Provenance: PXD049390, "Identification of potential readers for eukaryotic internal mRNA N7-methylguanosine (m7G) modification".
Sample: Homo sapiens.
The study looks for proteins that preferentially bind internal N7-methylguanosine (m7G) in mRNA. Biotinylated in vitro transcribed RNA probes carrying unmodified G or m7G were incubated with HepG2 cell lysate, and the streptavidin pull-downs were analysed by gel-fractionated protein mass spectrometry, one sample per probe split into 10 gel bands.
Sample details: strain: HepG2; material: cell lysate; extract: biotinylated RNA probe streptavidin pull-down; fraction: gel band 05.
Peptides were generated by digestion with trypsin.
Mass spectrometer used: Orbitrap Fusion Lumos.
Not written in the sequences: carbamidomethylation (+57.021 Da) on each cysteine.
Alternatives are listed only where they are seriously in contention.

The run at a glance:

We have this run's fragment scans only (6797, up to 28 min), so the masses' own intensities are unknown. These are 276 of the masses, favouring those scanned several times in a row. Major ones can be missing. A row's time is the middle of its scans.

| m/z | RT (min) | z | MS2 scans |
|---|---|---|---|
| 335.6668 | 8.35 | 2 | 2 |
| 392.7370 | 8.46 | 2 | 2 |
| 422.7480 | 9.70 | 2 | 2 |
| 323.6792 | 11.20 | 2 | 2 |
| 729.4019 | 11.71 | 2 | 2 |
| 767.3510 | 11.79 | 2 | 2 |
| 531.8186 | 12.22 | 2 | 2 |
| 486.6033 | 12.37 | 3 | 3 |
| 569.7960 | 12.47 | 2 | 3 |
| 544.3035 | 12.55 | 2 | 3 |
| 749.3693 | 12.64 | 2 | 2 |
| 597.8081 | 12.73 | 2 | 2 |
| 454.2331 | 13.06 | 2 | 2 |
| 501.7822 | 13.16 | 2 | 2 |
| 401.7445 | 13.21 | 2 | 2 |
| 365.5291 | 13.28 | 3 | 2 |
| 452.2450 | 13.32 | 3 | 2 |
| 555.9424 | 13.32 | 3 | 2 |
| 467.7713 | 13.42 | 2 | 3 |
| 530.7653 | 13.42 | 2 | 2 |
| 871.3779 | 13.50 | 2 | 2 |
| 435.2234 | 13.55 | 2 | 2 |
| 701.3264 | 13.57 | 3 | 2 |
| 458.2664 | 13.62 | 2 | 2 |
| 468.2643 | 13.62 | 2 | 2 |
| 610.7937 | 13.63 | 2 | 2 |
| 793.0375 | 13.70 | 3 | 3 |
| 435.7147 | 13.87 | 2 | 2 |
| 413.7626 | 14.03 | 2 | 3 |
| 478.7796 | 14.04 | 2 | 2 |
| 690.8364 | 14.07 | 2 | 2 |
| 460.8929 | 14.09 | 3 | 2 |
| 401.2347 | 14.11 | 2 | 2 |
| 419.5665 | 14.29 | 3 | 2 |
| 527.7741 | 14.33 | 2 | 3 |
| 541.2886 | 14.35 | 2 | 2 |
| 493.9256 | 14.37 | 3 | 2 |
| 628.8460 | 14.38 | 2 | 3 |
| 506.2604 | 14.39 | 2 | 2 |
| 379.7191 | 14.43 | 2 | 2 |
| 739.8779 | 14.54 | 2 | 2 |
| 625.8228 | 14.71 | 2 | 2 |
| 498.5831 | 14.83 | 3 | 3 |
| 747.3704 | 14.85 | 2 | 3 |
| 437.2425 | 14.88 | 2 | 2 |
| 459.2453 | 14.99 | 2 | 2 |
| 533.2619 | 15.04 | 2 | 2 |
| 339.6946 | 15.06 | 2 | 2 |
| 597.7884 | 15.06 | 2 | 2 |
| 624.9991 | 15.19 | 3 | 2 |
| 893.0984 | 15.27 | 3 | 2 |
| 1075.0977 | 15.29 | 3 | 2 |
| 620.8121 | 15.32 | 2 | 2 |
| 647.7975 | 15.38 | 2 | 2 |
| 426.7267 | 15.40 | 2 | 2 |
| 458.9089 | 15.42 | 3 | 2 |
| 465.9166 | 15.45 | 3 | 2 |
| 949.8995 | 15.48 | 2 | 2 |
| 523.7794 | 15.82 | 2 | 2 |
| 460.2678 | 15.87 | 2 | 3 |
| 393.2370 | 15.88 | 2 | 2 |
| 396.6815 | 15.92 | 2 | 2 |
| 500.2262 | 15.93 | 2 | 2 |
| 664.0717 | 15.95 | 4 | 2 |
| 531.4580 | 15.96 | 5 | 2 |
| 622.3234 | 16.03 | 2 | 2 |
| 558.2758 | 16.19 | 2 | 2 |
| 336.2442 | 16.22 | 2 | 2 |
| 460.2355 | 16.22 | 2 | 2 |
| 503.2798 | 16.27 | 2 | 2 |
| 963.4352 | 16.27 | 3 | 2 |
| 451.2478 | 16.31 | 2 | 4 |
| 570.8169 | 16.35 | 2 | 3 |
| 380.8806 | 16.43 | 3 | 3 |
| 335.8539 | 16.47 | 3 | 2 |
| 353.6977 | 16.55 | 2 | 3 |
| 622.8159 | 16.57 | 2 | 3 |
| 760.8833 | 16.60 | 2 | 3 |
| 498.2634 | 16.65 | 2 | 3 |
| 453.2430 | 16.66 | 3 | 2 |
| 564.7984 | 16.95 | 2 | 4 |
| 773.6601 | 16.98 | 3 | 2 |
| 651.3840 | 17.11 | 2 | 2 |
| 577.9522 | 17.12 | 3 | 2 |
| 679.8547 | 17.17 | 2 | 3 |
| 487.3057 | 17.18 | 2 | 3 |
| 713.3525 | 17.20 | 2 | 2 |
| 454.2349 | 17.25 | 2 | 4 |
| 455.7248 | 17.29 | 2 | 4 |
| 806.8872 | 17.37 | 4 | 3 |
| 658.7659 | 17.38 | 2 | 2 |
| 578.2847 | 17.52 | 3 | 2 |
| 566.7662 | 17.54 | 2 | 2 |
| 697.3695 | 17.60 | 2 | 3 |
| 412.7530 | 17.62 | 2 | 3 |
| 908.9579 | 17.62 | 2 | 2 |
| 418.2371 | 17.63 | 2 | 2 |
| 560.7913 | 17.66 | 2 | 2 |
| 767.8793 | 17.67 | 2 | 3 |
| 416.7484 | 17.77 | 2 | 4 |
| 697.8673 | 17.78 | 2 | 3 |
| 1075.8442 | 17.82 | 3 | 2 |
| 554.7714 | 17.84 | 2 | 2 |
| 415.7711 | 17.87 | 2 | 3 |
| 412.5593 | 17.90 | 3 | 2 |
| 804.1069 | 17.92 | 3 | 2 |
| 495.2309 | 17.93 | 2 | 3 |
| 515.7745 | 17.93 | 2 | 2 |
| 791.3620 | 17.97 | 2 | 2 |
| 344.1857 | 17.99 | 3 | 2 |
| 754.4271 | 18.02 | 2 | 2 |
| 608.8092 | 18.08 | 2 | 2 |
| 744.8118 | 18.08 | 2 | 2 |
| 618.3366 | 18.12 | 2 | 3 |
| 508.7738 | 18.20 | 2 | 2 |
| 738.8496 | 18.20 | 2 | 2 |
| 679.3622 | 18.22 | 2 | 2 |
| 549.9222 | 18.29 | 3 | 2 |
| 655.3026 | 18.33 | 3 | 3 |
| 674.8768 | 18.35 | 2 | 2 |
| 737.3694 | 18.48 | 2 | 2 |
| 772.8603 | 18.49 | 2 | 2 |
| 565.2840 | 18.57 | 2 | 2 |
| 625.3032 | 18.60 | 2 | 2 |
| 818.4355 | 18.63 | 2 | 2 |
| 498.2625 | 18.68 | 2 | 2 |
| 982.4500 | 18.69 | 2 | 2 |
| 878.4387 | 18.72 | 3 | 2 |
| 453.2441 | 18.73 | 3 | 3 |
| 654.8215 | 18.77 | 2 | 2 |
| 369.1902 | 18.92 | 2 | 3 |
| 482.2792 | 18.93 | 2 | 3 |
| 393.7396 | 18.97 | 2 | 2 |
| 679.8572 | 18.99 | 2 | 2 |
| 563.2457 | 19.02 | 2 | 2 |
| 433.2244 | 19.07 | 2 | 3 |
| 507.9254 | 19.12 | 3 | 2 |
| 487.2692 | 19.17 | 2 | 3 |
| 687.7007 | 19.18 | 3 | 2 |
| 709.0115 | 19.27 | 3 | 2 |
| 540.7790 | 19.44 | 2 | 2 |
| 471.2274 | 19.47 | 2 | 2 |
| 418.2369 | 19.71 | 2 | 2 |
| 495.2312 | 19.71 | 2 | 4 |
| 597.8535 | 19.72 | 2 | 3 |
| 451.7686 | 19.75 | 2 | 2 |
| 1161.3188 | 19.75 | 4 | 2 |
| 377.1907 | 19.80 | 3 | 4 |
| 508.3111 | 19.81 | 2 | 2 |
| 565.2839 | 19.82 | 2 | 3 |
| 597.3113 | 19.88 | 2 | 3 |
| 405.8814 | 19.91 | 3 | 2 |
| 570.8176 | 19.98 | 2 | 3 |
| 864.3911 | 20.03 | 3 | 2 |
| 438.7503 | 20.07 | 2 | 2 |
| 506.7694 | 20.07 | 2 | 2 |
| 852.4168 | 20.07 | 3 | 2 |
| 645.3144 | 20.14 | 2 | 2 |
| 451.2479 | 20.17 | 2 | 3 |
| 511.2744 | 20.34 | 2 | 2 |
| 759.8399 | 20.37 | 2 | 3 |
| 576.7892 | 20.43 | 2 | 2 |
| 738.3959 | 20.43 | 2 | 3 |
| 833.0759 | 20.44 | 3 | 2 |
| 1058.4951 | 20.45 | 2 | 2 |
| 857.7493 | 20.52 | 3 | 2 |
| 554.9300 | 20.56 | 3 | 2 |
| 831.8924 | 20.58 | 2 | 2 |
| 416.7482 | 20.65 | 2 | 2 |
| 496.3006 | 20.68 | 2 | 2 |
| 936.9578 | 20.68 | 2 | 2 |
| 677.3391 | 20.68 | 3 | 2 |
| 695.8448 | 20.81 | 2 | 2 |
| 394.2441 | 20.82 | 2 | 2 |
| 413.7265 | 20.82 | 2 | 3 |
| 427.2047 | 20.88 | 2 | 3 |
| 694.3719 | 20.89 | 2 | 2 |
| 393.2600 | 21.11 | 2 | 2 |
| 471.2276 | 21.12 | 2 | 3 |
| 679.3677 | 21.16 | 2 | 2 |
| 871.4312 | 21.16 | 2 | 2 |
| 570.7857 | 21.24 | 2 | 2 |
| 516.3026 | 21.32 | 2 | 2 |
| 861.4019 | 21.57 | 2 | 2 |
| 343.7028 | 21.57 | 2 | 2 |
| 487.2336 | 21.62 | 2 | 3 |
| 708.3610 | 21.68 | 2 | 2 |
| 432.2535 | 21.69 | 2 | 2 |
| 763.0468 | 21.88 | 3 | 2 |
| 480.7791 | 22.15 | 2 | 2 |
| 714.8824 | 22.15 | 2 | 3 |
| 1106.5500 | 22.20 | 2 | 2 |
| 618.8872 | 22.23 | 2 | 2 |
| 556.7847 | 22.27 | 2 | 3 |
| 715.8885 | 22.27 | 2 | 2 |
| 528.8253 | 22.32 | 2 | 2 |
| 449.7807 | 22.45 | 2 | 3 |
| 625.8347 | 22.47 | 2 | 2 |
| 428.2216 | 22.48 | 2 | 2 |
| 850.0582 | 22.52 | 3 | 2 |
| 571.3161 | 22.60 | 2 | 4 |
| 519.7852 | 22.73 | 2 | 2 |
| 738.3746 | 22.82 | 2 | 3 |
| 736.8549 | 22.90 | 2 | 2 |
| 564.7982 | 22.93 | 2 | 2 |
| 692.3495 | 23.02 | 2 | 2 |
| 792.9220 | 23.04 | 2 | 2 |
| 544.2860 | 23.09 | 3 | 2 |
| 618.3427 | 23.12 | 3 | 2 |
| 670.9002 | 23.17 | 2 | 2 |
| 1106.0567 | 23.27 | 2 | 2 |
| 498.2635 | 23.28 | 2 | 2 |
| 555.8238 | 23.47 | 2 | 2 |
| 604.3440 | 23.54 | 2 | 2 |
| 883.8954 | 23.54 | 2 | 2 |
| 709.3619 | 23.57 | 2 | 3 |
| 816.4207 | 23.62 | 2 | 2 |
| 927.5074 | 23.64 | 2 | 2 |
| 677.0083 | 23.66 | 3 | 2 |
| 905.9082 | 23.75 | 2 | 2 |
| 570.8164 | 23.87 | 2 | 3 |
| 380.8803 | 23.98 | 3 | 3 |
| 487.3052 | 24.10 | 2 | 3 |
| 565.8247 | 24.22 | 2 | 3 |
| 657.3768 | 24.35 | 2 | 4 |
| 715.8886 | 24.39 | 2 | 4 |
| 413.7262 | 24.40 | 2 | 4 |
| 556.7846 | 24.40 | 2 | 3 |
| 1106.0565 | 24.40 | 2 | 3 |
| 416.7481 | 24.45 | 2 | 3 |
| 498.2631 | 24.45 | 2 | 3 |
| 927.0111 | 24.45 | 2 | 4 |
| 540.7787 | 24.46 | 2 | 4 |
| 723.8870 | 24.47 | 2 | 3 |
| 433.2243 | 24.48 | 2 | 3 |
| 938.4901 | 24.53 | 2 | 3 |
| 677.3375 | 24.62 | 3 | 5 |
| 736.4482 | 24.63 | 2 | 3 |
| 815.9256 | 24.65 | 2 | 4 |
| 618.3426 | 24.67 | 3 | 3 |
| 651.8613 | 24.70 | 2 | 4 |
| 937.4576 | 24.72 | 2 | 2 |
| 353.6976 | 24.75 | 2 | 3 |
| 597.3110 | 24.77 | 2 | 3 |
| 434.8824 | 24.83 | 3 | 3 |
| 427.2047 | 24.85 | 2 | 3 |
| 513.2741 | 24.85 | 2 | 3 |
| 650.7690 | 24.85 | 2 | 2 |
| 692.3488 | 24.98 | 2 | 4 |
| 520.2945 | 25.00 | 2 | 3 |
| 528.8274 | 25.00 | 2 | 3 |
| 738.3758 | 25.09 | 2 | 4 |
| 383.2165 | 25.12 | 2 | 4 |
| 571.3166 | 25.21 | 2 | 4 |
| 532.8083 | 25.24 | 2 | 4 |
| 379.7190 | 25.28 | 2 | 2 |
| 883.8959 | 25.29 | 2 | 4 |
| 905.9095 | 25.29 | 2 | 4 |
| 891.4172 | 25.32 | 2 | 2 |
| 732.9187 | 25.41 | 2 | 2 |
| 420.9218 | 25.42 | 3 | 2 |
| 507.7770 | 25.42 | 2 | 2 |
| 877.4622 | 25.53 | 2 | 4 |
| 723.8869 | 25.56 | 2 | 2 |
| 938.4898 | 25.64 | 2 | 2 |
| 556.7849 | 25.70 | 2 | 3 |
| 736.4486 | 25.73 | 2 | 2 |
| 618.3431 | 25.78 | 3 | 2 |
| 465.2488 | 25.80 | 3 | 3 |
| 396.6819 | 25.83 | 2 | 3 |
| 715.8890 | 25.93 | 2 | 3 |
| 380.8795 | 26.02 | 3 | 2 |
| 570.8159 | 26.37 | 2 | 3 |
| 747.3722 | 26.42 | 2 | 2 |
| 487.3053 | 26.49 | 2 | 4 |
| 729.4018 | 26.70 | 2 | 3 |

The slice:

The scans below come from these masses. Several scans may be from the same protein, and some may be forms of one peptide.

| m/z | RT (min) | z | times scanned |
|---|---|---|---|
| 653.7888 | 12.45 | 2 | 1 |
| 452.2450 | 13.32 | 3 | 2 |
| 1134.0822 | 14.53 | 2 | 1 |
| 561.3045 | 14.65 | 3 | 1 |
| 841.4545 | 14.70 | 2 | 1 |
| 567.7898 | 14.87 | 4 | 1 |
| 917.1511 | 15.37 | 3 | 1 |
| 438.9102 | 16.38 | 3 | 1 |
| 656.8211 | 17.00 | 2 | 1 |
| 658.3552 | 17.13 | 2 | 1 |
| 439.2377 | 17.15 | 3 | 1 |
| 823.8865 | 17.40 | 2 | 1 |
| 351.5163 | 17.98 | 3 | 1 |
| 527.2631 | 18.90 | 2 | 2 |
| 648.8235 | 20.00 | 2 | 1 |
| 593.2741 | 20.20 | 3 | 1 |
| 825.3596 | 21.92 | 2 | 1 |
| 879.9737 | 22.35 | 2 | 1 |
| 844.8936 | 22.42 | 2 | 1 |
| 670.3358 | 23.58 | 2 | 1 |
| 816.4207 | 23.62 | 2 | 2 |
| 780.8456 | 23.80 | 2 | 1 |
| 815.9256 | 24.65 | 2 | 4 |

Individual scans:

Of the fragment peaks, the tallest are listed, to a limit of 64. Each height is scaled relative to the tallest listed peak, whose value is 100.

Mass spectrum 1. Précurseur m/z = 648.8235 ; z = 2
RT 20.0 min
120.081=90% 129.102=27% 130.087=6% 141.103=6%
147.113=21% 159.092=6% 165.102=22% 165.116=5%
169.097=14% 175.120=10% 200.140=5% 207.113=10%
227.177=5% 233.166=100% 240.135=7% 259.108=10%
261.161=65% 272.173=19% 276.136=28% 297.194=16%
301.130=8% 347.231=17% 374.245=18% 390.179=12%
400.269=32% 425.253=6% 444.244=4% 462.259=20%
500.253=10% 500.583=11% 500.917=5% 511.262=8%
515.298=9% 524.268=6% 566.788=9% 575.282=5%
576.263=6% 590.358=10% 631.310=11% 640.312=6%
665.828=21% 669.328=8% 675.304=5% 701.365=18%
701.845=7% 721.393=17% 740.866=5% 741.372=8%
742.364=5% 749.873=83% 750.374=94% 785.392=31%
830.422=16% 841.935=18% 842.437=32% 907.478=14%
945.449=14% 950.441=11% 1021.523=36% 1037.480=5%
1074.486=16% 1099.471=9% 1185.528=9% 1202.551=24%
Ions assigned:
y1 147.11
y3 347.23
y4 462.26
y5 590.36
y6 721.39
y7 907.48
y8 1021.52
y8²⁺ 511.26
y9²⁺ 575.28
b2 276.14
b3 390.18
b4 576.26
b7 950.44
y1-H2O 129.10
y1-NH3 130.09
y4-H2O 444.24
y9-NH3²⁺ 566.79
b2-NH3 259.11
prec-NH3²⁺ 640.31
imm(F) 120.08
imm(W) 159.09
Likeliest peptide: FQNWMKN[Deamidated]SLK (prob. 0.99)
Source protein: Cell growth-regulating nucleolar protein (LYAR, Q9NX58)

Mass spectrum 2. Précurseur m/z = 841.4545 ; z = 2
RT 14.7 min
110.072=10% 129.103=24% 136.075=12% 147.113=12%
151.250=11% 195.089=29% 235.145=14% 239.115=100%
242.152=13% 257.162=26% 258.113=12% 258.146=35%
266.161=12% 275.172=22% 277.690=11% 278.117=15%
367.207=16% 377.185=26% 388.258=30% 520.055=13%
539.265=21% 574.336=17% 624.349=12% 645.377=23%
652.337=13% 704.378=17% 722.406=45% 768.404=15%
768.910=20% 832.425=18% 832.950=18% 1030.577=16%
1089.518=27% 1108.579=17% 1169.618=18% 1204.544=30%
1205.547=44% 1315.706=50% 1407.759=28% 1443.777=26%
Ions assigned:
y1 147.11
y2 275.17
y3 388.26
y4 574.34
y5 645.38
y8 1030.58
y11 1315.71
y12 1443.78
y12²⁺ 722.41
b2 239.12
b3 367.21
b5 539.27
b6 652.34
b10 1108.58
b12 1407.76
b12²⁺ 704.38
b13²⁺ 768.40
y1-H2O 129.10
y2-H2O 257.16
y2-NH3 258.15
a6 624.35
prec-NH3²⁺ 832.95
internal IQ 242.15
internal HK 266.16
imm(H) 110.07
b13²⁺ 13C 768.91
Likeliest peptide: THKGDIKQQ[Deamidated]AWIQK (prob. 0.50) / THKGDIKQ[Deamidated]QAWIQK (prob. 0.45)
Source protein: Cell growth-regulating nucleolar protein (LYAR, Q9NX58)

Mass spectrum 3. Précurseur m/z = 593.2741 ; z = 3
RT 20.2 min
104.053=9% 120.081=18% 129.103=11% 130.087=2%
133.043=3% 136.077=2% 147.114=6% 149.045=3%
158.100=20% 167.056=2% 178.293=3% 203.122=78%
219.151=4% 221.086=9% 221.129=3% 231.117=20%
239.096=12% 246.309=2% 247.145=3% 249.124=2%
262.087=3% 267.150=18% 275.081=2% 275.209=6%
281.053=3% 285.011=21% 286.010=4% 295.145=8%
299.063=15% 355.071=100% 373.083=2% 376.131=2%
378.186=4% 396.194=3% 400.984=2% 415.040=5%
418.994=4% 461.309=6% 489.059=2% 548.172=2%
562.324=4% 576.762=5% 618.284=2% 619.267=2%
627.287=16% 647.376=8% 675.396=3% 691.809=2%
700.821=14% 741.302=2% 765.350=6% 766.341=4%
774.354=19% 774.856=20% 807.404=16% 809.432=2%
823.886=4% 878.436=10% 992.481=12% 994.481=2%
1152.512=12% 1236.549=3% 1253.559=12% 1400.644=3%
Ions assigned:
y1 147.11
y2 275.21
y4 461.31
y6 647.38
y7 807.40
y8 878.44
y9 992.48
y10 1152.51
y10²⁺ 576.76
y11 1253.56
y11²⁺ 627.29
y12 1400.64
y12²⁺ 700.82
y13²⁺ 774.35
y14²⁺ 823.89
b2 231.12
b3 378.19
y1-H2O 129.10
y1-NH3 130.09
y11-NH3 1236.55
y11-H2O²⁺ 618.28
y12-H2O²⁺ 691.81
y13-H2O²⁺ 765.35
a2 203.12
internal VF-CO 219.15
internal FT-CO 221.13
internal VF 247.15
internal FT 249.12
internal TC 262.09
internal FF-CO 267.15
internal CN 275.08
internal FF 295.15
internal TCN 376.13
internal FFT 396.19
imm(M) 104.05
imm(F) 120.08
imm(C(cam)) 133.04
y13²⁺ 13C 774.86
Likeliest peptide: MVFFTCNACGESVKK (prob. 0.99)
Source protein: Cell growth-regulating nucleolar protein (LYAR, Q9NX58)

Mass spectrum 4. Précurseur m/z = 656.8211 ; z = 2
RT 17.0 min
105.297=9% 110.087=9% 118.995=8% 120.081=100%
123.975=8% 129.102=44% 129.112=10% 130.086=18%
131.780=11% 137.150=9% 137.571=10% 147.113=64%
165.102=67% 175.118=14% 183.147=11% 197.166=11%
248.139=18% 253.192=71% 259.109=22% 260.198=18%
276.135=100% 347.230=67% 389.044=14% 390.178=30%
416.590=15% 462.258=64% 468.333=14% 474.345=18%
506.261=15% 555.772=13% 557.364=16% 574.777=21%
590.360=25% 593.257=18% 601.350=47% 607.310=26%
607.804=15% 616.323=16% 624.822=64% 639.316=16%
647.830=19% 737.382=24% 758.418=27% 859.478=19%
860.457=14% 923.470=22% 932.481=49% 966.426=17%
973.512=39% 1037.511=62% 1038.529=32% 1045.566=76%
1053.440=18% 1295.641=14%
Compared with scan 1, this peptide measures about 16.00 Da heavier. Recurring here: scan 1's b2, b3, y1, y3 and y4. Moved by the same mass: that scan's b7 to 966.43, y6 to 737.38, y7 to 923.47, y8 to 1037.51.
Ions assigned:
y1 147.11
y2 260.20
y3 347.23
y4 462.26
y6 737.38
y7 923.47
y8 1037.51
b2 276.14
b3 390.18
b7 966.43
b8 1053.44
y1-H2O 129.10
y1-NH3 130.09
y8-CH4SO 973.51
y9-NH3²⁺ 574.78
b2-NH3 259.11
a2 248.14
prec-CH4SO²⁺ 624.82
imm(F) 120.08
Likeliest peptide: FQNWM[Oxidation]KN[Deamidated]SLK (prob. 0.99)
Source protein: Cell growth-regulating nucleolar protein (LYAR, Q9NX58)

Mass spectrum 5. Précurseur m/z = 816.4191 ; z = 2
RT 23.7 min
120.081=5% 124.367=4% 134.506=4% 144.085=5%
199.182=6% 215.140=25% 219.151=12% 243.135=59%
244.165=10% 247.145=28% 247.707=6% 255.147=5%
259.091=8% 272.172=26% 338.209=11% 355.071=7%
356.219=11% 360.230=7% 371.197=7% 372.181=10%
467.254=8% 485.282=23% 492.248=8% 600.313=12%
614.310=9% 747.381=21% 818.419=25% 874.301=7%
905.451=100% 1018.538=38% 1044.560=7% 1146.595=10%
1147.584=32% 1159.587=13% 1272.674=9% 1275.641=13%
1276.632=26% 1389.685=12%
Ions assigned:
y2 272.17
y4 485.28
y5 600.31
y6 747.38
y7 818.42
y8 905.45
y9 1018.54
y10 1147.58
y11 1276.63
b2 243.14
b3 356.22
b5 614.31
y2-NH3 255.15
b3-H2O 338.21
b4-H2O 467.25
a2 215.14
internal EQ[Deamidated] 259.09
imm(F) 120.08
Likeliest peptide: ELLEQ[Deamidated]ISAFDNVPR (prob. 0.98)
Source protein: Cell growth-regulating nucleolar protein (LYAR, Q9NX58)

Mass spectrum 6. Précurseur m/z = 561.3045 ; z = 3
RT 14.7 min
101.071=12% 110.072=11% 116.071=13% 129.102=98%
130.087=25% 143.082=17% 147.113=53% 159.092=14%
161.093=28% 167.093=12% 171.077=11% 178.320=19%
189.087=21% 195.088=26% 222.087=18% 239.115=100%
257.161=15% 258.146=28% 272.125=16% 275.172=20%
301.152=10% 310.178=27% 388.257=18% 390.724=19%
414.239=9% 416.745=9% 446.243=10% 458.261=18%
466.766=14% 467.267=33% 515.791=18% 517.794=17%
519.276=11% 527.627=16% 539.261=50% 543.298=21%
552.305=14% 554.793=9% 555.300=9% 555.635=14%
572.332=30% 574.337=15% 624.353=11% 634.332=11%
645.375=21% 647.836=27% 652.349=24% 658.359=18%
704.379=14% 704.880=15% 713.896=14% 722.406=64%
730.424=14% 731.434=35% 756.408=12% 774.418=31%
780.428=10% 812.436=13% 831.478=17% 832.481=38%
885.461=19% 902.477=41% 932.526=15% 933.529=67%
Ions assigned:
y1 147.11
y2 275.17
y3 388.26
y4 574.34
y5 645.38
y6 774.42
y7 902.48
y8²⁺ 515.79
y9²⁺ 572.33
y11²⁺ 658.36
y12²⁺ 722.41
y13³⁺ 527.63
b2 239.12
b5 539.26
b6 652.35
b7²⁺ 390.72
b9²⁺ 519.28
b10²⁺ 554.79
b11²⁺ 647.84
b12²⁺ 704.38
y1-H2O 129.10
y1-NH3 130.09
y2-H2O 257.16
y2-NH3 258.15
y12-NH3²⁺ 713.90
b6-H2O 634.33
b8-NH3²⁺ 446.24
a6 624.35
prec-H2O³⁺ 555.30
prec-NH3³⁺ 555.64
internal KGD 301.15
internal KGDI 414.24
imm(Q) 101.07
imm(H) 110.07
imm(W) 159.09
b12²⁺ 13C 704.88
Likeliest peptide: THKGDIKQQ[Deamidated]AWIQK (prob. 0.95)
Source protein: Cell growth-regulating nucleolar protein (LYAR, Q9NX58)

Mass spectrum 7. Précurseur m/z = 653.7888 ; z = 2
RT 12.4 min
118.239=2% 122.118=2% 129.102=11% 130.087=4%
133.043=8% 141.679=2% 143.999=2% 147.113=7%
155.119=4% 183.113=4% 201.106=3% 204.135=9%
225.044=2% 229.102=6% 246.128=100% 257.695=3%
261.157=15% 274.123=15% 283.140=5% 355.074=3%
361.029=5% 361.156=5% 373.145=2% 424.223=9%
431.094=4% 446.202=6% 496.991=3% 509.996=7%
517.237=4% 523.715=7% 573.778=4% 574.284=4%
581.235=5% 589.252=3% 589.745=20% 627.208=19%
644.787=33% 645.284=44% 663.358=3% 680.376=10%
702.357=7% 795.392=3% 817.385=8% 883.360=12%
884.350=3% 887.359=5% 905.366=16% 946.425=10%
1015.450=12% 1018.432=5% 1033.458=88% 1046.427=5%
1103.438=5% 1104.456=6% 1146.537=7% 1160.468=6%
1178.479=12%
Ions assigned:
y1 147.11
y2 204.14
y3 261.16
y4 424.22
y6 680.38
y7 817.39
y8 946.43
y9 1033.46
y9²⁺ 517.24
y10 1146.54
y10²⁺ 573.78
b2 274.12
b3 361.16
b5 627.21
b7 883.36
b8 1046.43
b8²⁺ 523.72
b9 1103.44
b10 1160.47
y1-H2O 129.10
y1-NH3 130.09
y9-H2O 1015.45
a1 133.04
a2 246.13
a8 1018.43
prec-H2O²⁺ 644.79
prec-NH3²⁺ 645.28
y10²⁺ 13C 574.28
Likeliest peptide: CISEDQKYGGK with a sodium ion in place of a proton (+21.982 Da); the site is not settled (prob. 0.90)
Source protein: Cell growth-regulating nucleolar protein (LYAR, Q9NX58)

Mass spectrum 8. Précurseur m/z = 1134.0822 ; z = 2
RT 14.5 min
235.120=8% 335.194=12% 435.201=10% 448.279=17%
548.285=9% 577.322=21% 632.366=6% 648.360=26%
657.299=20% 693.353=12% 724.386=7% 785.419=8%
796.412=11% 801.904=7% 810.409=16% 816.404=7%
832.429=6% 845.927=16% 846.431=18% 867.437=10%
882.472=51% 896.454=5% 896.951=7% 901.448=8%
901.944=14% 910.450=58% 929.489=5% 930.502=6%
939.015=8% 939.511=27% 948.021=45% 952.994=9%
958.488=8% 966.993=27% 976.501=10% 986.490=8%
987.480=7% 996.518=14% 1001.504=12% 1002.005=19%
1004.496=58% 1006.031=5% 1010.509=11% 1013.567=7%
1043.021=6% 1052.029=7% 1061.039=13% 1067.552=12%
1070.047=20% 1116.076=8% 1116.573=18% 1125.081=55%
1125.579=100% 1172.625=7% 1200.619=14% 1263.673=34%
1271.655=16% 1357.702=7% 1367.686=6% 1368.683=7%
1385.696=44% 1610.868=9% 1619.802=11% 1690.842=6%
Ions assigned:
y3 335.19
y4 448.28
y5 577.32
y6 648.36
y7 785.42
y8 882.47
y9 996.52
y10 1067.55
y12 1263.67
y15 1610.87
y17²⁺ 948.02
b5 657.30
b7 867.44
b8 1004.50
b10 1200.62
b11 1271.66
b12 1385.70
b12²⁺ 693.35
b14 1619.80
b14²⁺ 810.41
b15 1690.84
b15²⁺ 845.93
b16²⁺ 910.45
b17²⁺ 966.99
b18²⁺ 1010.51
b19²⁺ 1061.04
y17-H2O²⁺ 939.02
y17-NH3²⁺ 939.51
b8-H2O 986.49
b12-H2O 1367.69
b12-NH3 1368.68
b16-H2O²⁺ 901.45
b16-NH3²⁺ 901.94
b18-H2O²⁺ 1001.50
b19-H2O²⁺ 1052.03
a8 976.50
a10 1172.63
a12 1357.70
prec-H2O²⁺ 1125.08
prec-NH3²⁺ 1125.58
internal HP 235.12
internal PHAE 435.20
internal PHAEI 548.29
b15²⁺ 13C 846.43
b18-H2O²⁺ 13C 1002.01
Likeliest peptide: EQDQRPLHPVANPHAEISTK (prob. 0.99)
Source protein: Cell growth-regulating nucleolar protein (LYAR, Q9NX58)

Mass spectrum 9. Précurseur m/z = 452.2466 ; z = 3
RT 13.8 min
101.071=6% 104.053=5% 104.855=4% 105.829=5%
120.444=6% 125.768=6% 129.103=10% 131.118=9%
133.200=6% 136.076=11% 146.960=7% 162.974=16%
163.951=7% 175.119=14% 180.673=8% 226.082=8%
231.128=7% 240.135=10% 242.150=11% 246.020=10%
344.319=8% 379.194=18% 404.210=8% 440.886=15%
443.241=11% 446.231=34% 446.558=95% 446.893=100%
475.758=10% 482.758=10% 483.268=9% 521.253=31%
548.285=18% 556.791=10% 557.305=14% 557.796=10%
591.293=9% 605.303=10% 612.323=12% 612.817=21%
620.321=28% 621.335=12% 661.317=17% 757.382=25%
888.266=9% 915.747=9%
Ions assigned:
y1 175.12
y4 521.25
y5 620.32
y6 757.38
y6²⁺ 379.19
y7²⁺ 443.24
y9²⁺ 557.31
y10²⁺ 621.34
b2 242.15
y9-H2O²⁺ 548.29
y10-H2O²⁺ 612.32
y10-NH3²⁺ 612.82
imm(Q) 101.07
Likeliest peptide: IQVEKHVSVCR (prob. 0.99)
Source protein: Cell growth-regulating nucleolar protein (LYAR, Q9NX58)

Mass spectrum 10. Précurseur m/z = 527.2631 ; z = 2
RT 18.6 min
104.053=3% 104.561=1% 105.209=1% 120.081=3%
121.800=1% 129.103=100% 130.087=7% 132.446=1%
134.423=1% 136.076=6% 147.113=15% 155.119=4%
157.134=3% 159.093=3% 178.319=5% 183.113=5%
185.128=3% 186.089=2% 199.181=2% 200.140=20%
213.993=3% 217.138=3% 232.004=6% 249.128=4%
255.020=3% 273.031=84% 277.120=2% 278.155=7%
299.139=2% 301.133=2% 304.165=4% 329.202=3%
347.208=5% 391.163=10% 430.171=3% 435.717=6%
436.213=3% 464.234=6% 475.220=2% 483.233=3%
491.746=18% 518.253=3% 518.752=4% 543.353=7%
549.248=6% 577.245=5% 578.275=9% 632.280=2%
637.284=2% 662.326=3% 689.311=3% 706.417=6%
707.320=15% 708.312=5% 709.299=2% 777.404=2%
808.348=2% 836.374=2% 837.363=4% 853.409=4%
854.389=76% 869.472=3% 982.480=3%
Ions assigned:
y1 147.11
y2 278.16
y3 464.23
y4 578.28
y5 707.32
y6 854.39
y7 982.48
y7²⁺ 491.75
b2 200.14
b3 347.21
y1-H2O 129.10
y1-NH3 130.09
y6-NH3 837.36
y7-NH3²⁺ 483.23
b2-NH3 183.11
b3-H2O 329.20
prec-NH3²⁺ 518.75
internal FQ[Deamidated]N 391.16
internal Q[Deamidated]NW 430.17
internal FQ[Deamidated]NW 577.25
imm(M) 104.05
imm(F) 120.08
imm(W) 159.09
Likeliest peptide: AKFQ[Deamidated]NWMK (prob. 0.95)
Source protein: Cell growth-regulating nucleolar protein (LYAR, Q9NX58)

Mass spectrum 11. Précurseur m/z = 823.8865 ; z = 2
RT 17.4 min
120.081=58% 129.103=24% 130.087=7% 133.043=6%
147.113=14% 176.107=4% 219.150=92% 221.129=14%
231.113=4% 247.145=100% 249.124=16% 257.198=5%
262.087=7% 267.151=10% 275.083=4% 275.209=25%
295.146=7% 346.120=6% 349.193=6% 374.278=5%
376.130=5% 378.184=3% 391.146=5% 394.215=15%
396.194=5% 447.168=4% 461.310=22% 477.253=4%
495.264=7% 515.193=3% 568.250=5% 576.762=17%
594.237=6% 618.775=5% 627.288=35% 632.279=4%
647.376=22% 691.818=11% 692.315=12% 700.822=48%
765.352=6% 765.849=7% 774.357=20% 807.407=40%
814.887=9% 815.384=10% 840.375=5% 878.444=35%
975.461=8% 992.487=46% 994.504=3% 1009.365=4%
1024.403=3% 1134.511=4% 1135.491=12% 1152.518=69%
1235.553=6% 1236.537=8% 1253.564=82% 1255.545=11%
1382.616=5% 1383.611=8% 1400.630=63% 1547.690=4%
Relative to scan 3, this peptide measures about 131.04 Da lighter. Shared peaks include that scan's y9, y10, y10²⁺, y11, y11²⁺, y12, y12²⁺ and y13²⁺. Moved by the same mass: that scan's b3 to 247.15 (b2 here).
Ions assigned:
y1 147.11
y2 275.21
y3 374.28
y4 461.31
y6 647.38
y7 807.41
y8 878.44
y9 992.49
y10 1152.52
y10²⁺ 576.76
y11 1253.56
y11²⁺ 627.29
y12 1400.63
y12²⁺ 700.82
y13²⁺ 774.36
b2 247.15
b3 394.22
b4 495.26
b7 840.38
y1-H2O 129.10
y1-NH3 130.09
y2-H2O 257.20
y9-NH3 975.46
y10-H2O 1134.51
y10-NH3 1135.49
y10-NH3²⁺ 568.25
y11-H2O 1235.55
y11-NH3 1236.54
y11-NH3²⁺ 618.78
y12-H2O 1382.62
y12-NH3 1383.61
y12-H2O²⁺ 691.82
y12-NH3²⁺ 692.32
y13-H2O²⁺ 765.35
y13-NH3²⁺ 765.85
b4-H2O 477.25
a2 219.15
prec-H2O²⁺ 814.89
prec-NH3²⁺ 815.38
internal FT-CO 221.13
internal FT-H2O 231.11
internal FT 249.12
internal TC 262.09
internal FF-CO 267.15
internal CN 275.08
internal FF 295.15
internal CNA 346.12
internal TCN 376.13
internal FFT-H2O 378.18
internal FFT 396.19
internal TCNA 447.17
imm(F) 120.08
imm(C(cam)) 133.04
Likeliest peptide: VFFTCNACGESVKK (prob. 0.99)
Source protein: Cell growth-regulating nucleolar protein (LYAR, Q9NX58)

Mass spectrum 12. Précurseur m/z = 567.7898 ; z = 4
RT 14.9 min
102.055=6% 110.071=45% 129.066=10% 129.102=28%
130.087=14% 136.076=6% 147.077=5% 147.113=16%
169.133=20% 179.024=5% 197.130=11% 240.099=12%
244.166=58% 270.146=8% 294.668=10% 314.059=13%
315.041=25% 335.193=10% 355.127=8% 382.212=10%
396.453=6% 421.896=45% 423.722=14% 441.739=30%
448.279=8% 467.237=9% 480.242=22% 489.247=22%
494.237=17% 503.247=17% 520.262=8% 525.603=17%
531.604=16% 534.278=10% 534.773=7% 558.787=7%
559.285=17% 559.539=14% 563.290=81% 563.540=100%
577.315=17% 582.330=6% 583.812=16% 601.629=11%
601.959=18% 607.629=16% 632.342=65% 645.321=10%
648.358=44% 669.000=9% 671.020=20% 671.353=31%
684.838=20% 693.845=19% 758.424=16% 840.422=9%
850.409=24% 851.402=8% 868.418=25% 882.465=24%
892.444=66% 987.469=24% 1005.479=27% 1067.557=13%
Compared with scan 8, this peptide measures about 0.98 Da heavier. The peaks in common include scan 8's y3, y4, y5, y6, y8 and y10. Moved by the same mass, divided by the ion's charge: that scan's b7 to 868.42, b8 to 1005.48, b12²⁺ to 693.85.
Ions assigned:
y1 147.11
y3 335.19
y4 448.28
y5 577.32
y6 648.36
y8 882.47
y8²⁺ 441.74
y10 1067.56
y10²⁺ 534.28
y11²⁺ 583.81
y12²⁺ 632.34
y12³⁺ 421.90
y18³⁺ 671.02
b7 868.42
b8 1005.48
b8²⁺ 503.25
b12²⁺ 693.85
b16³⁺ 607.63
b17³⁺ 645.32
y1-H2O 129.10
y1-NH3 130.09
b2-H2O 240.10
b3-H2O 355.13
b7-H2O 850.41
b7-NH3 851.40
b8-H2O 987.47
b8-H2O²⁺ 494.24
b12-H2O²⁺ 684.84
a1 102.06
a7 840.42
prec-H2O⁴⁺ 563.29
prec-NH3⁴⁺ 563.54
internal PV-CO 169.13
internal PV 197.13
internal PVAN 382.21
imm(H) 110.07
y18³⁺ 13C 671.35
Likeliest peptide: EQDQ[Deamidated]RPLHPVANPHAEISTK (prob. 0.95)
Source protein: Cell growth-regulating nucleolar protein (LYAR, Q9NX58)

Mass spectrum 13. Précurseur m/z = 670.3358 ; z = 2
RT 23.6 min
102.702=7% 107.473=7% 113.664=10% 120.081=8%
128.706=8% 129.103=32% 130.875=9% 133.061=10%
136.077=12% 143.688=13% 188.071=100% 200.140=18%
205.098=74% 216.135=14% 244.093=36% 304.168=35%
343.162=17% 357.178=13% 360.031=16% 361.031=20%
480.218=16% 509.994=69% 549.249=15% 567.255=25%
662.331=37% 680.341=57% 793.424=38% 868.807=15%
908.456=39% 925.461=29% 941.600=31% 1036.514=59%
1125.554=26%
Ions assigned:
y1 205.10
y2 304.17
b4 480.22
b5 567.26
b6 680.34
b7 793.42
b8 908.46
b9 1036.51
b5-H2O 549.25
b6-H2O 662.33
internal NE 244.09
internal DQV 343.16
internal LDQ 357.18
Likeliest peptide: VHNESILDQVW (prob. 0.99)
Source protein: Cell growth-regulating nucleolar protein (LYAR, Q9NX58)

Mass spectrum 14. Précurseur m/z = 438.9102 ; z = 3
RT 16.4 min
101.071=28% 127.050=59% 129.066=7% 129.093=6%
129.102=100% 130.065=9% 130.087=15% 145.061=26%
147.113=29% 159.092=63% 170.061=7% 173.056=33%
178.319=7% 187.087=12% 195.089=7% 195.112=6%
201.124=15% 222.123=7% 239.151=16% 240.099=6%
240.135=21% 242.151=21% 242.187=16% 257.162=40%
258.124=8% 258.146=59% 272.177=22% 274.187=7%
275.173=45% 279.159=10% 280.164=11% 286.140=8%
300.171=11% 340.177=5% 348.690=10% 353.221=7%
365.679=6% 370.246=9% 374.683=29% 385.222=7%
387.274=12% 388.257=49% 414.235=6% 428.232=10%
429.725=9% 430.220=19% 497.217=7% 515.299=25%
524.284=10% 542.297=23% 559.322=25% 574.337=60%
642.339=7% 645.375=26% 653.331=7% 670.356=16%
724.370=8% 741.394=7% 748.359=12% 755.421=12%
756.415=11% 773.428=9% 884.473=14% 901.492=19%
Against scan 6, the neutral mass is about 367.18 Da lighter. Recurring here: scan 6's y1, y2, y3, y4 and y5.
Ions assigned:
y1 147.11
y2 275.17
y3 388.26
y4 574.34
y5 645.38
y6 773.43
y7 901.49
y8²⁺ 515.30
b2 173.06
b3 286.14
b4 414.24
b5 542.30
b6 670.36
b7 741.39
y1-H2O 129.10
y1-NH3 130.09
y2-H2O 257.16
y3-H2O 370.25
y4-NH3²⁺ 279.16
y6-NH3 756.42
y7-NH3 884.47
b5-H2O 524.28
b6-NH3 653.33
b7-NH3 724.37
a2 145.06
a3 258.15
internal IQ 242.15
internal IK 242.19
internal AW 258.12
internal WI-CO 272.18
internal WI 300.17
internal KQQ 385.22
internal WIQ 428.23
imm(Q) 101.07
imm(W) 159.09
Likeliest peptide: GDIKQQAWIQK (prob. 0.99)
Source protein: Cell growth-regulating nucleolar protein (LYAR, Q9NX58)

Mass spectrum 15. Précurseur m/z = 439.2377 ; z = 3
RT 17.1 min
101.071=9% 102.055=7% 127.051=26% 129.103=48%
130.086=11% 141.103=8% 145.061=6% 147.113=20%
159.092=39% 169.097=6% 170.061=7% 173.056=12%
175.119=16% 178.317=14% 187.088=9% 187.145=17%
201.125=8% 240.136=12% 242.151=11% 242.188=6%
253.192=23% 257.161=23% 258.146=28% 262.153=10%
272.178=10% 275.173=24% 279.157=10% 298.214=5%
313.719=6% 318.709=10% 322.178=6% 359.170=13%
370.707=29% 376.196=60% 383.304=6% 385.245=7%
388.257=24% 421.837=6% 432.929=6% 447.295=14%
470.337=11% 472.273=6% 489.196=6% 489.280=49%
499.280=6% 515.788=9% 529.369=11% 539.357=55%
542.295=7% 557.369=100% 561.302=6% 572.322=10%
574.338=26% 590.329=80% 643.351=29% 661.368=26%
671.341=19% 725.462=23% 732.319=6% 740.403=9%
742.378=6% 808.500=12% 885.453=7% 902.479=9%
Relative to scan 14, this peptide measures about 0.98 Da heavier. The peaks in common include that scan's b2, b5, y1, y2, y3 and y4. Moved by the same mass, divided by the ion's charge: that scan's b6 to 671.34, b7 to 742.38, y7 to 902.48, y8²⁺ to 515.79.
Ions assigned:
y1 147.11
y2 275.17
y3 388.26
y4 574.34
y7 902.48
y8²⁺ 515.79
b2 173.06
b5 542.30
b6 671.34
b7 742.38
y1-H2O 129.10
y1-NH3 130.09
y2-H2O 257.16
y4-NH3²⁺ 279.16
y7-NH3 885.45
a2 145.06
a3 258.15
imm(Q) 101.07
imm(W) 159.09
Likeliest peptide: GDIKQQ[Deamidated]AWIQK (prob. 0.95)
Source protein: Cell growth-regulating nucleolar protein (LYAR, Q9NX58)

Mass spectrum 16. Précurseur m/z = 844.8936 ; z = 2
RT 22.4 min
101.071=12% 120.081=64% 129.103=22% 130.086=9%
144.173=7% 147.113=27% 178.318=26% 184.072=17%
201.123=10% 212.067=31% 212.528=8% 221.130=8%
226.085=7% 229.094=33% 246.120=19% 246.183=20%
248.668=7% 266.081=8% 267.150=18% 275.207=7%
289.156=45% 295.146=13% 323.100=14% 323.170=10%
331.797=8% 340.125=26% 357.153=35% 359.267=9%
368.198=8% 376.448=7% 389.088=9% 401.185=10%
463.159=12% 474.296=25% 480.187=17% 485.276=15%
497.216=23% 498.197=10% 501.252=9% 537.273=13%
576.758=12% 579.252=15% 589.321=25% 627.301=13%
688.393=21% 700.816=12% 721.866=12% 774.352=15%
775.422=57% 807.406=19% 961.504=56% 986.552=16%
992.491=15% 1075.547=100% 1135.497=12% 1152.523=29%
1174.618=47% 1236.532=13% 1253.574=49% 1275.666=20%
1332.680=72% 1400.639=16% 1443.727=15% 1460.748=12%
Compared with scan 11, the neutral mass is about 42.01 Da heavier. Recurring here: scan 11's y7, y9, y10, y10²⁺, y11, y12, y12²⁺ and y13²⁺. Moved by the same mass: that scan's b2 to 289.16, b4 to 537.27.
Ions assigned:
y1 147.11
y2 275.21
y7 807.41
y9 992.49
y10 1152.52
y10²⁺ 576.76
y11 1253.57
y12 1400.64
y12²⁺ 700.82
y13²⁺ 774.35
b2 289.16
b4 537.27
y1-H2O 129.10
y1-NH3 130.09
y10-NH3 1135.50
y11-NH3 1236.53
imm(F) 120.08
Likeliest peptide: [Acetyl]-VFFTCNACGESVKK (prob. 0.99)
Source protein: Cell growth-regulating nucleolar protein (LYAR, Q9NX58)

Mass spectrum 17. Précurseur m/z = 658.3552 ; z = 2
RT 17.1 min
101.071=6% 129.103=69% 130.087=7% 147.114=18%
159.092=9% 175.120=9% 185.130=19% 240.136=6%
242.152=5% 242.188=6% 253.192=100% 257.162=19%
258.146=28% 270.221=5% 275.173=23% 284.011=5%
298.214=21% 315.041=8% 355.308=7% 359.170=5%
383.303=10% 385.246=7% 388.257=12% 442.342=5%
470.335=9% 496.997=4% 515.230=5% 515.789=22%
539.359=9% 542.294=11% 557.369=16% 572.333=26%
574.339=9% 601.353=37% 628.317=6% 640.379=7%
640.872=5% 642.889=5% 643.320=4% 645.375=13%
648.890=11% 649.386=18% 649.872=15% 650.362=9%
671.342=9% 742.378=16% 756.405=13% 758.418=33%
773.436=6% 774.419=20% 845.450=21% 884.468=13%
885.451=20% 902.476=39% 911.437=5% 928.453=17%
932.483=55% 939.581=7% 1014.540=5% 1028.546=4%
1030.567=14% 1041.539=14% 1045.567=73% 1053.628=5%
The same neutral mass as scan 15, in a different charge state and at about the same time. Shared peaks include that scan's b6, b7, y1, y2, y3, y4, y7 and y8²⁺.
Ions assigned:
y1 147.11
y2 275.17
y3 388.26
y4 574.34
y5 645.38
y6 774.42
y7 902.48
y8 1030.57
y8²⁺ 515.79
y9²⁺ 572.33
b5 542.29
b6 671.34
b7 742.38
b8 928.45
b9 1041.54
y1-H2O 129.10
y1-NH3 130.09
y2-H2O 257.16
y7-NH3 885.45
b8-NH3 911.44
a3 258.15
internal QQ[Deamidated]AW 515.23
imm(Q) 101.07
imm(W) 159.09
Likeliest peptide: GDIKQQ[Deamidated]AWIQK (prob. 0.98)
Source protein: Cell growth-regulating nucleolar protein (LYAR, Q9NX58)

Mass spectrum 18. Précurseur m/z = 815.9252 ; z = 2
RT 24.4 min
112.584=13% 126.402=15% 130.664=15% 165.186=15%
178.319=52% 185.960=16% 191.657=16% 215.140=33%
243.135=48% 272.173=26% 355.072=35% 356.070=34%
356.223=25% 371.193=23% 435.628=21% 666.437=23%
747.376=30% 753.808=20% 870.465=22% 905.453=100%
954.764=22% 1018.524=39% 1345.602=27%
Compared with scan 5, this peptide measures about 0.99 Da lighter. Shared peaks include that scan's b2, b3, y2, y6, y8 and y9.
Ions assigned:
y2 272.17
y6 747.38
y8 905.45
y9 1018.52
b2 243.14
b3 356.22
a2 215.14
internal LEQ 371.19
Likeliest peptide: ELLEQISAFDNVPR (prob. 0.90)
Source protein: Cell growth-regulating nucleolar protein (LYAR, Q9NX58)

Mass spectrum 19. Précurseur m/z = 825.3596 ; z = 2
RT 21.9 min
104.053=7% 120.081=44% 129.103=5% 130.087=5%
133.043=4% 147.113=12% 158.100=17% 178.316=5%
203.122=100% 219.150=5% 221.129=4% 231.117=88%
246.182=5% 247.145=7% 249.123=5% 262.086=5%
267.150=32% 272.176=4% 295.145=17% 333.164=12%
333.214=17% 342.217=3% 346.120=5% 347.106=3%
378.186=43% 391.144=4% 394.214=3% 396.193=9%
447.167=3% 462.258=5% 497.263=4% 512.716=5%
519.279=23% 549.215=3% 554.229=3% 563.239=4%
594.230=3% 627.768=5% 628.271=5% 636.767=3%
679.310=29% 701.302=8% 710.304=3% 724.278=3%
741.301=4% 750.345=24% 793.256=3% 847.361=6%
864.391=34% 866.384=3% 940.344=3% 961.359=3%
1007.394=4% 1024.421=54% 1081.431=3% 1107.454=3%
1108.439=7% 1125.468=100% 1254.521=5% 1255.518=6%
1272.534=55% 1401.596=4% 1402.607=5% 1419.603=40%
Against scan 3, this peptide measures about 128.10 Da lighter. The peaks in common include that scan's b2, b3 and y1. Moved by the same mass: that scan's y4 to 333.21 (y3 here), y6 to 519.28 (y5 here), y7 to 679.31 (y6 here), y8 to 750.35 (y7 here), y9 to 864.39 (y8 here).
Ions assigned:
y1 147.11
y2 246.18
y3 333.21
y4 462.26
y5 519.28
y6 679.31
y7 750.35
y8 864.39
y9 1024.42
y9²⁺ 512.72
y10 1125.47
y10²⁺ 563.24
y11 1272.53
y11²⁺ 636.77
y12 1419.60
y12²⁺ 710.30
b2 231.12
b3 378.19
y1-H2O 129.10
y1-NH3 130.09
y8-NH3 847.36
y9-NH3 1007.39
y10-H2O 1107.45
y10-NH3 1108.44
y10-H2O²⁺ 554.23
y11-H2O 1254.52
y11-NH3 1255.52
y11-H2O²⁺ 627.77
y12-H2O 1401.60
y12-H2O²⁺ 701.30
a2 203.12
internal VF-CO 219.15
internal FT-CO 221.13
internal VF 247.15
internal FT 249.12
internal TC 262.09
internal FF-CO 267.15
internal FF 295.15
internal CNA 346.12
internal CGE 347.11
internal VFF 394.21
internal FFT 396.19
internal TCNA 447.17
imm(M) 104.05
imm(F) 120.08
imm(C(cam)) 133.04
y11-H2O²⁺ 13C 628.27
y12-H2O 13C 1402.61
Likeliest peptide: MVFFTCNACGESVK (prob. 0.99)
Source protein: Cell growth-regulating nucleolar protein (LYAR, Q9NX58)

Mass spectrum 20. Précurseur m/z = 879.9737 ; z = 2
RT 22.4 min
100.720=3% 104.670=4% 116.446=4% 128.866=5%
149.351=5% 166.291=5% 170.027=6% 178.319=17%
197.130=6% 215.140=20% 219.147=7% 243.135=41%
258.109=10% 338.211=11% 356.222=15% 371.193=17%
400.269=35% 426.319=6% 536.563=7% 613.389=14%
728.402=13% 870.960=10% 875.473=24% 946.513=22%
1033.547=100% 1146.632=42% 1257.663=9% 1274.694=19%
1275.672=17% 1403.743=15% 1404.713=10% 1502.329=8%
Compared with scan 18, this peptide measures about 128.10 Da heavier. Shared peaks include scan 18's b2 and b3. Moved by the same mass: that scan's y2 to 400.27 (y3 here), y6 to 875.47 (y7 here), y8 to 1033.55 (y9 here), y9 to 1146.63 (y10 here).
Ions assigned:
y3 400.27
y5 613.39
y6 728.40
y7 875.47
y8 946.51
y9 1033.55
y10 1146.63
y11 1274.69
y12 1403.74
b2 243.14
b3 356.22
y11-NH3 1257.66
b3-H2O 338.21
a2 215.14
prec-H2O²⁺ 870.96
internal VP 197.13
internal EQ 258.11
internal LEQ 371.19
Likeliest peptide: ELLEQISAFDNVPRK (prob. 0.99)
Source protein: Cell growth-regulating nucleolar protein (LYAR, Q9NX58)

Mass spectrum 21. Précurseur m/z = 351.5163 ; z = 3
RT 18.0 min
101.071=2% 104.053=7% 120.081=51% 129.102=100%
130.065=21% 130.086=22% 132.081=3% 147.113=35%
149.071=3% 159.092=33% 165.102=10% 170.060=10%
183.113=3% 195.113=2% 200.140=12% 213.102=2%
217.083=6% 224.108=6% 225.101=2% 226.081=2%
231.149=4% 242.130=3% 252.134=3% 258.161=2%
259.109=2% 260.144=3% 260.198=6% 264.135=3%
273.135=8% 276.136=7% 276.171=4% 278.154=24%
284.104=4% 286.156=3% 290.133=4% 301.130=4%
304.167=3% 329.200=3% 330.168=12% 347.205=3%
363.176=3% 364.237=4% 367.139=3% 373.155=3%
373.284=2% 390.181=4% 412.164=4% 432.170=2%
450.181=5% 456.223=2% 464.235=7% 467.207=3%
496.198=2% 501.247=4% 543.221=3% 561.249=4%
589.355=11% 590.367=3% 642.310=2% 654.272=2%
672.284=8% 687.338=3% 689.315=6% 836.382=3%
Against scan 10, the neutral mass is about 0.98 Da lighter. Recurring here: that scan's b2, b3, y1, y2 and y3.
Ions assigned:
y1 147.11
y2 278.15
y3 464.24
b2 200.14
b3 347.21
y1-H2O 129.10
y1-NH3 130.09
y2-H2O 260.14
y3-NH3²⁺ 224.11
y4-NH3 561.25
y5-NH3 689.32
y6-NH3 836.38
b2-NH3 183.11
b3-H2O 329.20
b3-H2O²⁺ 165.10
b5-H2O²⁺ 286.16
internal NW-CO 273.14
internal FQ 276.14
internal KF 276.17
internal NW 301.13
internal FQN 390.18
internal NWM 432.17
imm(Q) 101.07
imm(M) 104.05
imm(F) 120.08
imm(W) 159.09
Likeliest peptide: AKFQNWMK (prob. 0.95)
Source protein: Cell growth-regulating nucleolar protein (LYAR, Q9NX58)

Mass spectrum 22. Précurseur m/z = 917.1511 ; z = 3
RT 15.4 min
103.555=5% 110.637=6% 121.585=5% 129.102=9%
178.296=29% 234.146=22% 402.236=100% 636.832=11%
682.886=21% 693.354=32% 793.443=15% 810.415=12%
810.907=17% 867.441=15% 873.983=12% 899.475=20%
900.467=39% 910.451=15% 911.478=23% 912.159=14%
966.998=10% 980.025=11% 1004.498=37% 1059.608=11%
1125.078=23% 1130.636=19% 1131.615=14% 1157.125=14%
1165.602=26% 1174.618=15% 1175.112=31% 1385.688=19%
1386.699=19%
Relative to scan 8, this peptide measures about 482.28 Da heavier. The peaks in common include scan 8's b7, b8, b12, b12²⁺, b14²⁺, b16²⁺ and b17²⁺. Moved by the same mass: that scan's y5 to 1059.61 (y10 here), y6 to 1130.64 (y11 here).
Ions assigned:
y2 234.15
y4 402.24
y10 1059.61
y11 1130.64
y13²⁺ 682.89
b7 867.44
b8 1004.50
b12 1385.69
b12²⁺ 693.35
b14²⁺ 810.42
b16²⁺ 910.45
b17²⁺ 967.00
b20²⁺ 1125.08
b21²⁺ 1174.62
y1-H2O 129.10
b21-H2O²⁺ 1165.60
prec-NH3³⁺ 911.48
b21²⁺ 13C 1175.11
b12 13C 1386.70
Likeliest peptide: EQDQRPLHPVANPHAEISTKVPASK (prob. 0.90)
Source protein: Cell growth-regulating nucleolar protein (LYAR, Q9NX58)

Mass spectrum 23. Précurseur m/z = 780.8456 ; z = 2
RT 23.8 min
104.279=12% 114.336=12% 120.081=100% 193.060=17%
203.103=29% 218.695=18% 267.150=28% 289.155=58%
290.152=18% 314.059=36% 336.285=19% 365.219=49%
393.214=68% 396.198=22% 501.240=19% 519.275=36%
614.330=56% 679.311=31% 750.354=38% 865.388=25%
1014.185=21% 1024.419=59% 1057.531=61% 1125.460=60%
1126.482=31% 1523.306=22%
Against scan 16, this peptide measures about 128.10 Da lighter. The peaks in common include scan 16's b2. Moved by the same mass: scan 16's y7 to 679.31 (y6 here), y10 to 1024.42 (y9 here), y11 to 1125.46 (y10 here).
Ions assigned:
y5 519.28
y6 679.31
y7 750.35
y9 1024.42
y10 1125.46
b2 289.16
imm(F) 120.08
Likeliest peptide: [Acetyl]-VFFTCNACGESVK (prob. 0.99)
Source protein: Cell growth-regulating nucleolar protein (LYAR, Q9NX58)

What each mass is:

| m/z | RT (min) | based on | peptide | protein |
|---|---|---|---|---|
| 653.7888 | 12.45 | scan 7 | CISEDQKYGGK, carrying a sodium ion in place of a proton (+21.982 Da) at an undetermined site | LYAR |
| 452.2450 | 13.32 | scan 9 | IQVEKHVSVCR | LYAR |
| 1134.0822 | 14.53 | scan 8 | EQDQRPLHPVANPHAEISTK | LYAR |
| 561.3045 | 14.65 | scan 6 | THKGDIKQQ[Deamidated]AWIQK | LYAR |
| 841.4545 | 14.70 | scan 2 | THKGDIKQQ[Deamidated]AWIQK (site uncertain) | LYAR |
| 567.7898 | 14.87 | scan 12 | EQDQ[Deamidated]RPLHPVANPHAEISTK | LYAR |
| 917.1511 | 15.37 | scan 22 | EQDQRPLHPVANPHAEISTKVPASK | LYAR |
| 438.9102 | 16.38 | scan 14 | GDIKQQAWIQK | LYAR |
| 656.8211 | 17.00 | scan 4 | FQNWM[Oxidation]KN[Deamidated]SLK | LYAR |
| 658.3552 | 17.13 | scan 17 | GDIKQQ[Deamidated]AWIQK | LYAR |
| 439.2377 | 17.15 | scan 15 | GDIKQQ[Deamidated]AWIQK | LYAR |
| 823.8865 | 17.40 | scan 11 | VFFTCNACGESVKK | LYAR |
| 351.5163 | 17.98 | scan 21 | AKFQNWMK | LYAR |
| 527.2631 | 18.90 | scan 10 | AKFQ[Deamidated]NWMK | LYAR |
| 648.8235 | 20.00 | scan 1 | FQNWMKN[Deamidated]SLK | LYAR |
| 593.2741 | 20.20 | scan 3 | MVFFTCNACGESVKK | LYAR |
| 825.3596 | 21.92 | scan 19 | MVFFTCNACGESVK | LYAR |
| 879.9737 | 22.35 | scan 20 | ELLEQISAFDNVPRK | LYAR |
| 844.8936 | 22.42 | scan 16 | [Acetyl]-VFFTCNACGESVKK | LYAR |
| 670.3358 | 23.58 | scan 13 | VHNESILDQVW | LYAR |
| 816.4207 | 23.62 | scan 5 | ELLEQ[Deamidated]ISAFDNVPR | LYAR |
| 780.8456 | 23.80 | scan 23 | [Acetyl]-VFFTCNACGESVK | LYAR |
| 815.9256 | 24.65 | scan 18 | ELLEQISAFDNVPR | LYAR |

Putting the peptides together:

- Scans 1, 2, 3, 4, 5, 6, 7, 8, 9, 10, 11, 12, 13, 14, 15, 16, 17, 18, 19, 20, 21, 22 and 23: 15 peptides of Cell growth-regulating nucleolar protein (LYAR, Q9NX58). These scans cover residues 1-26, 51-61, 67-80, 96-110, 112-134 and 149-173 of its 379 residues.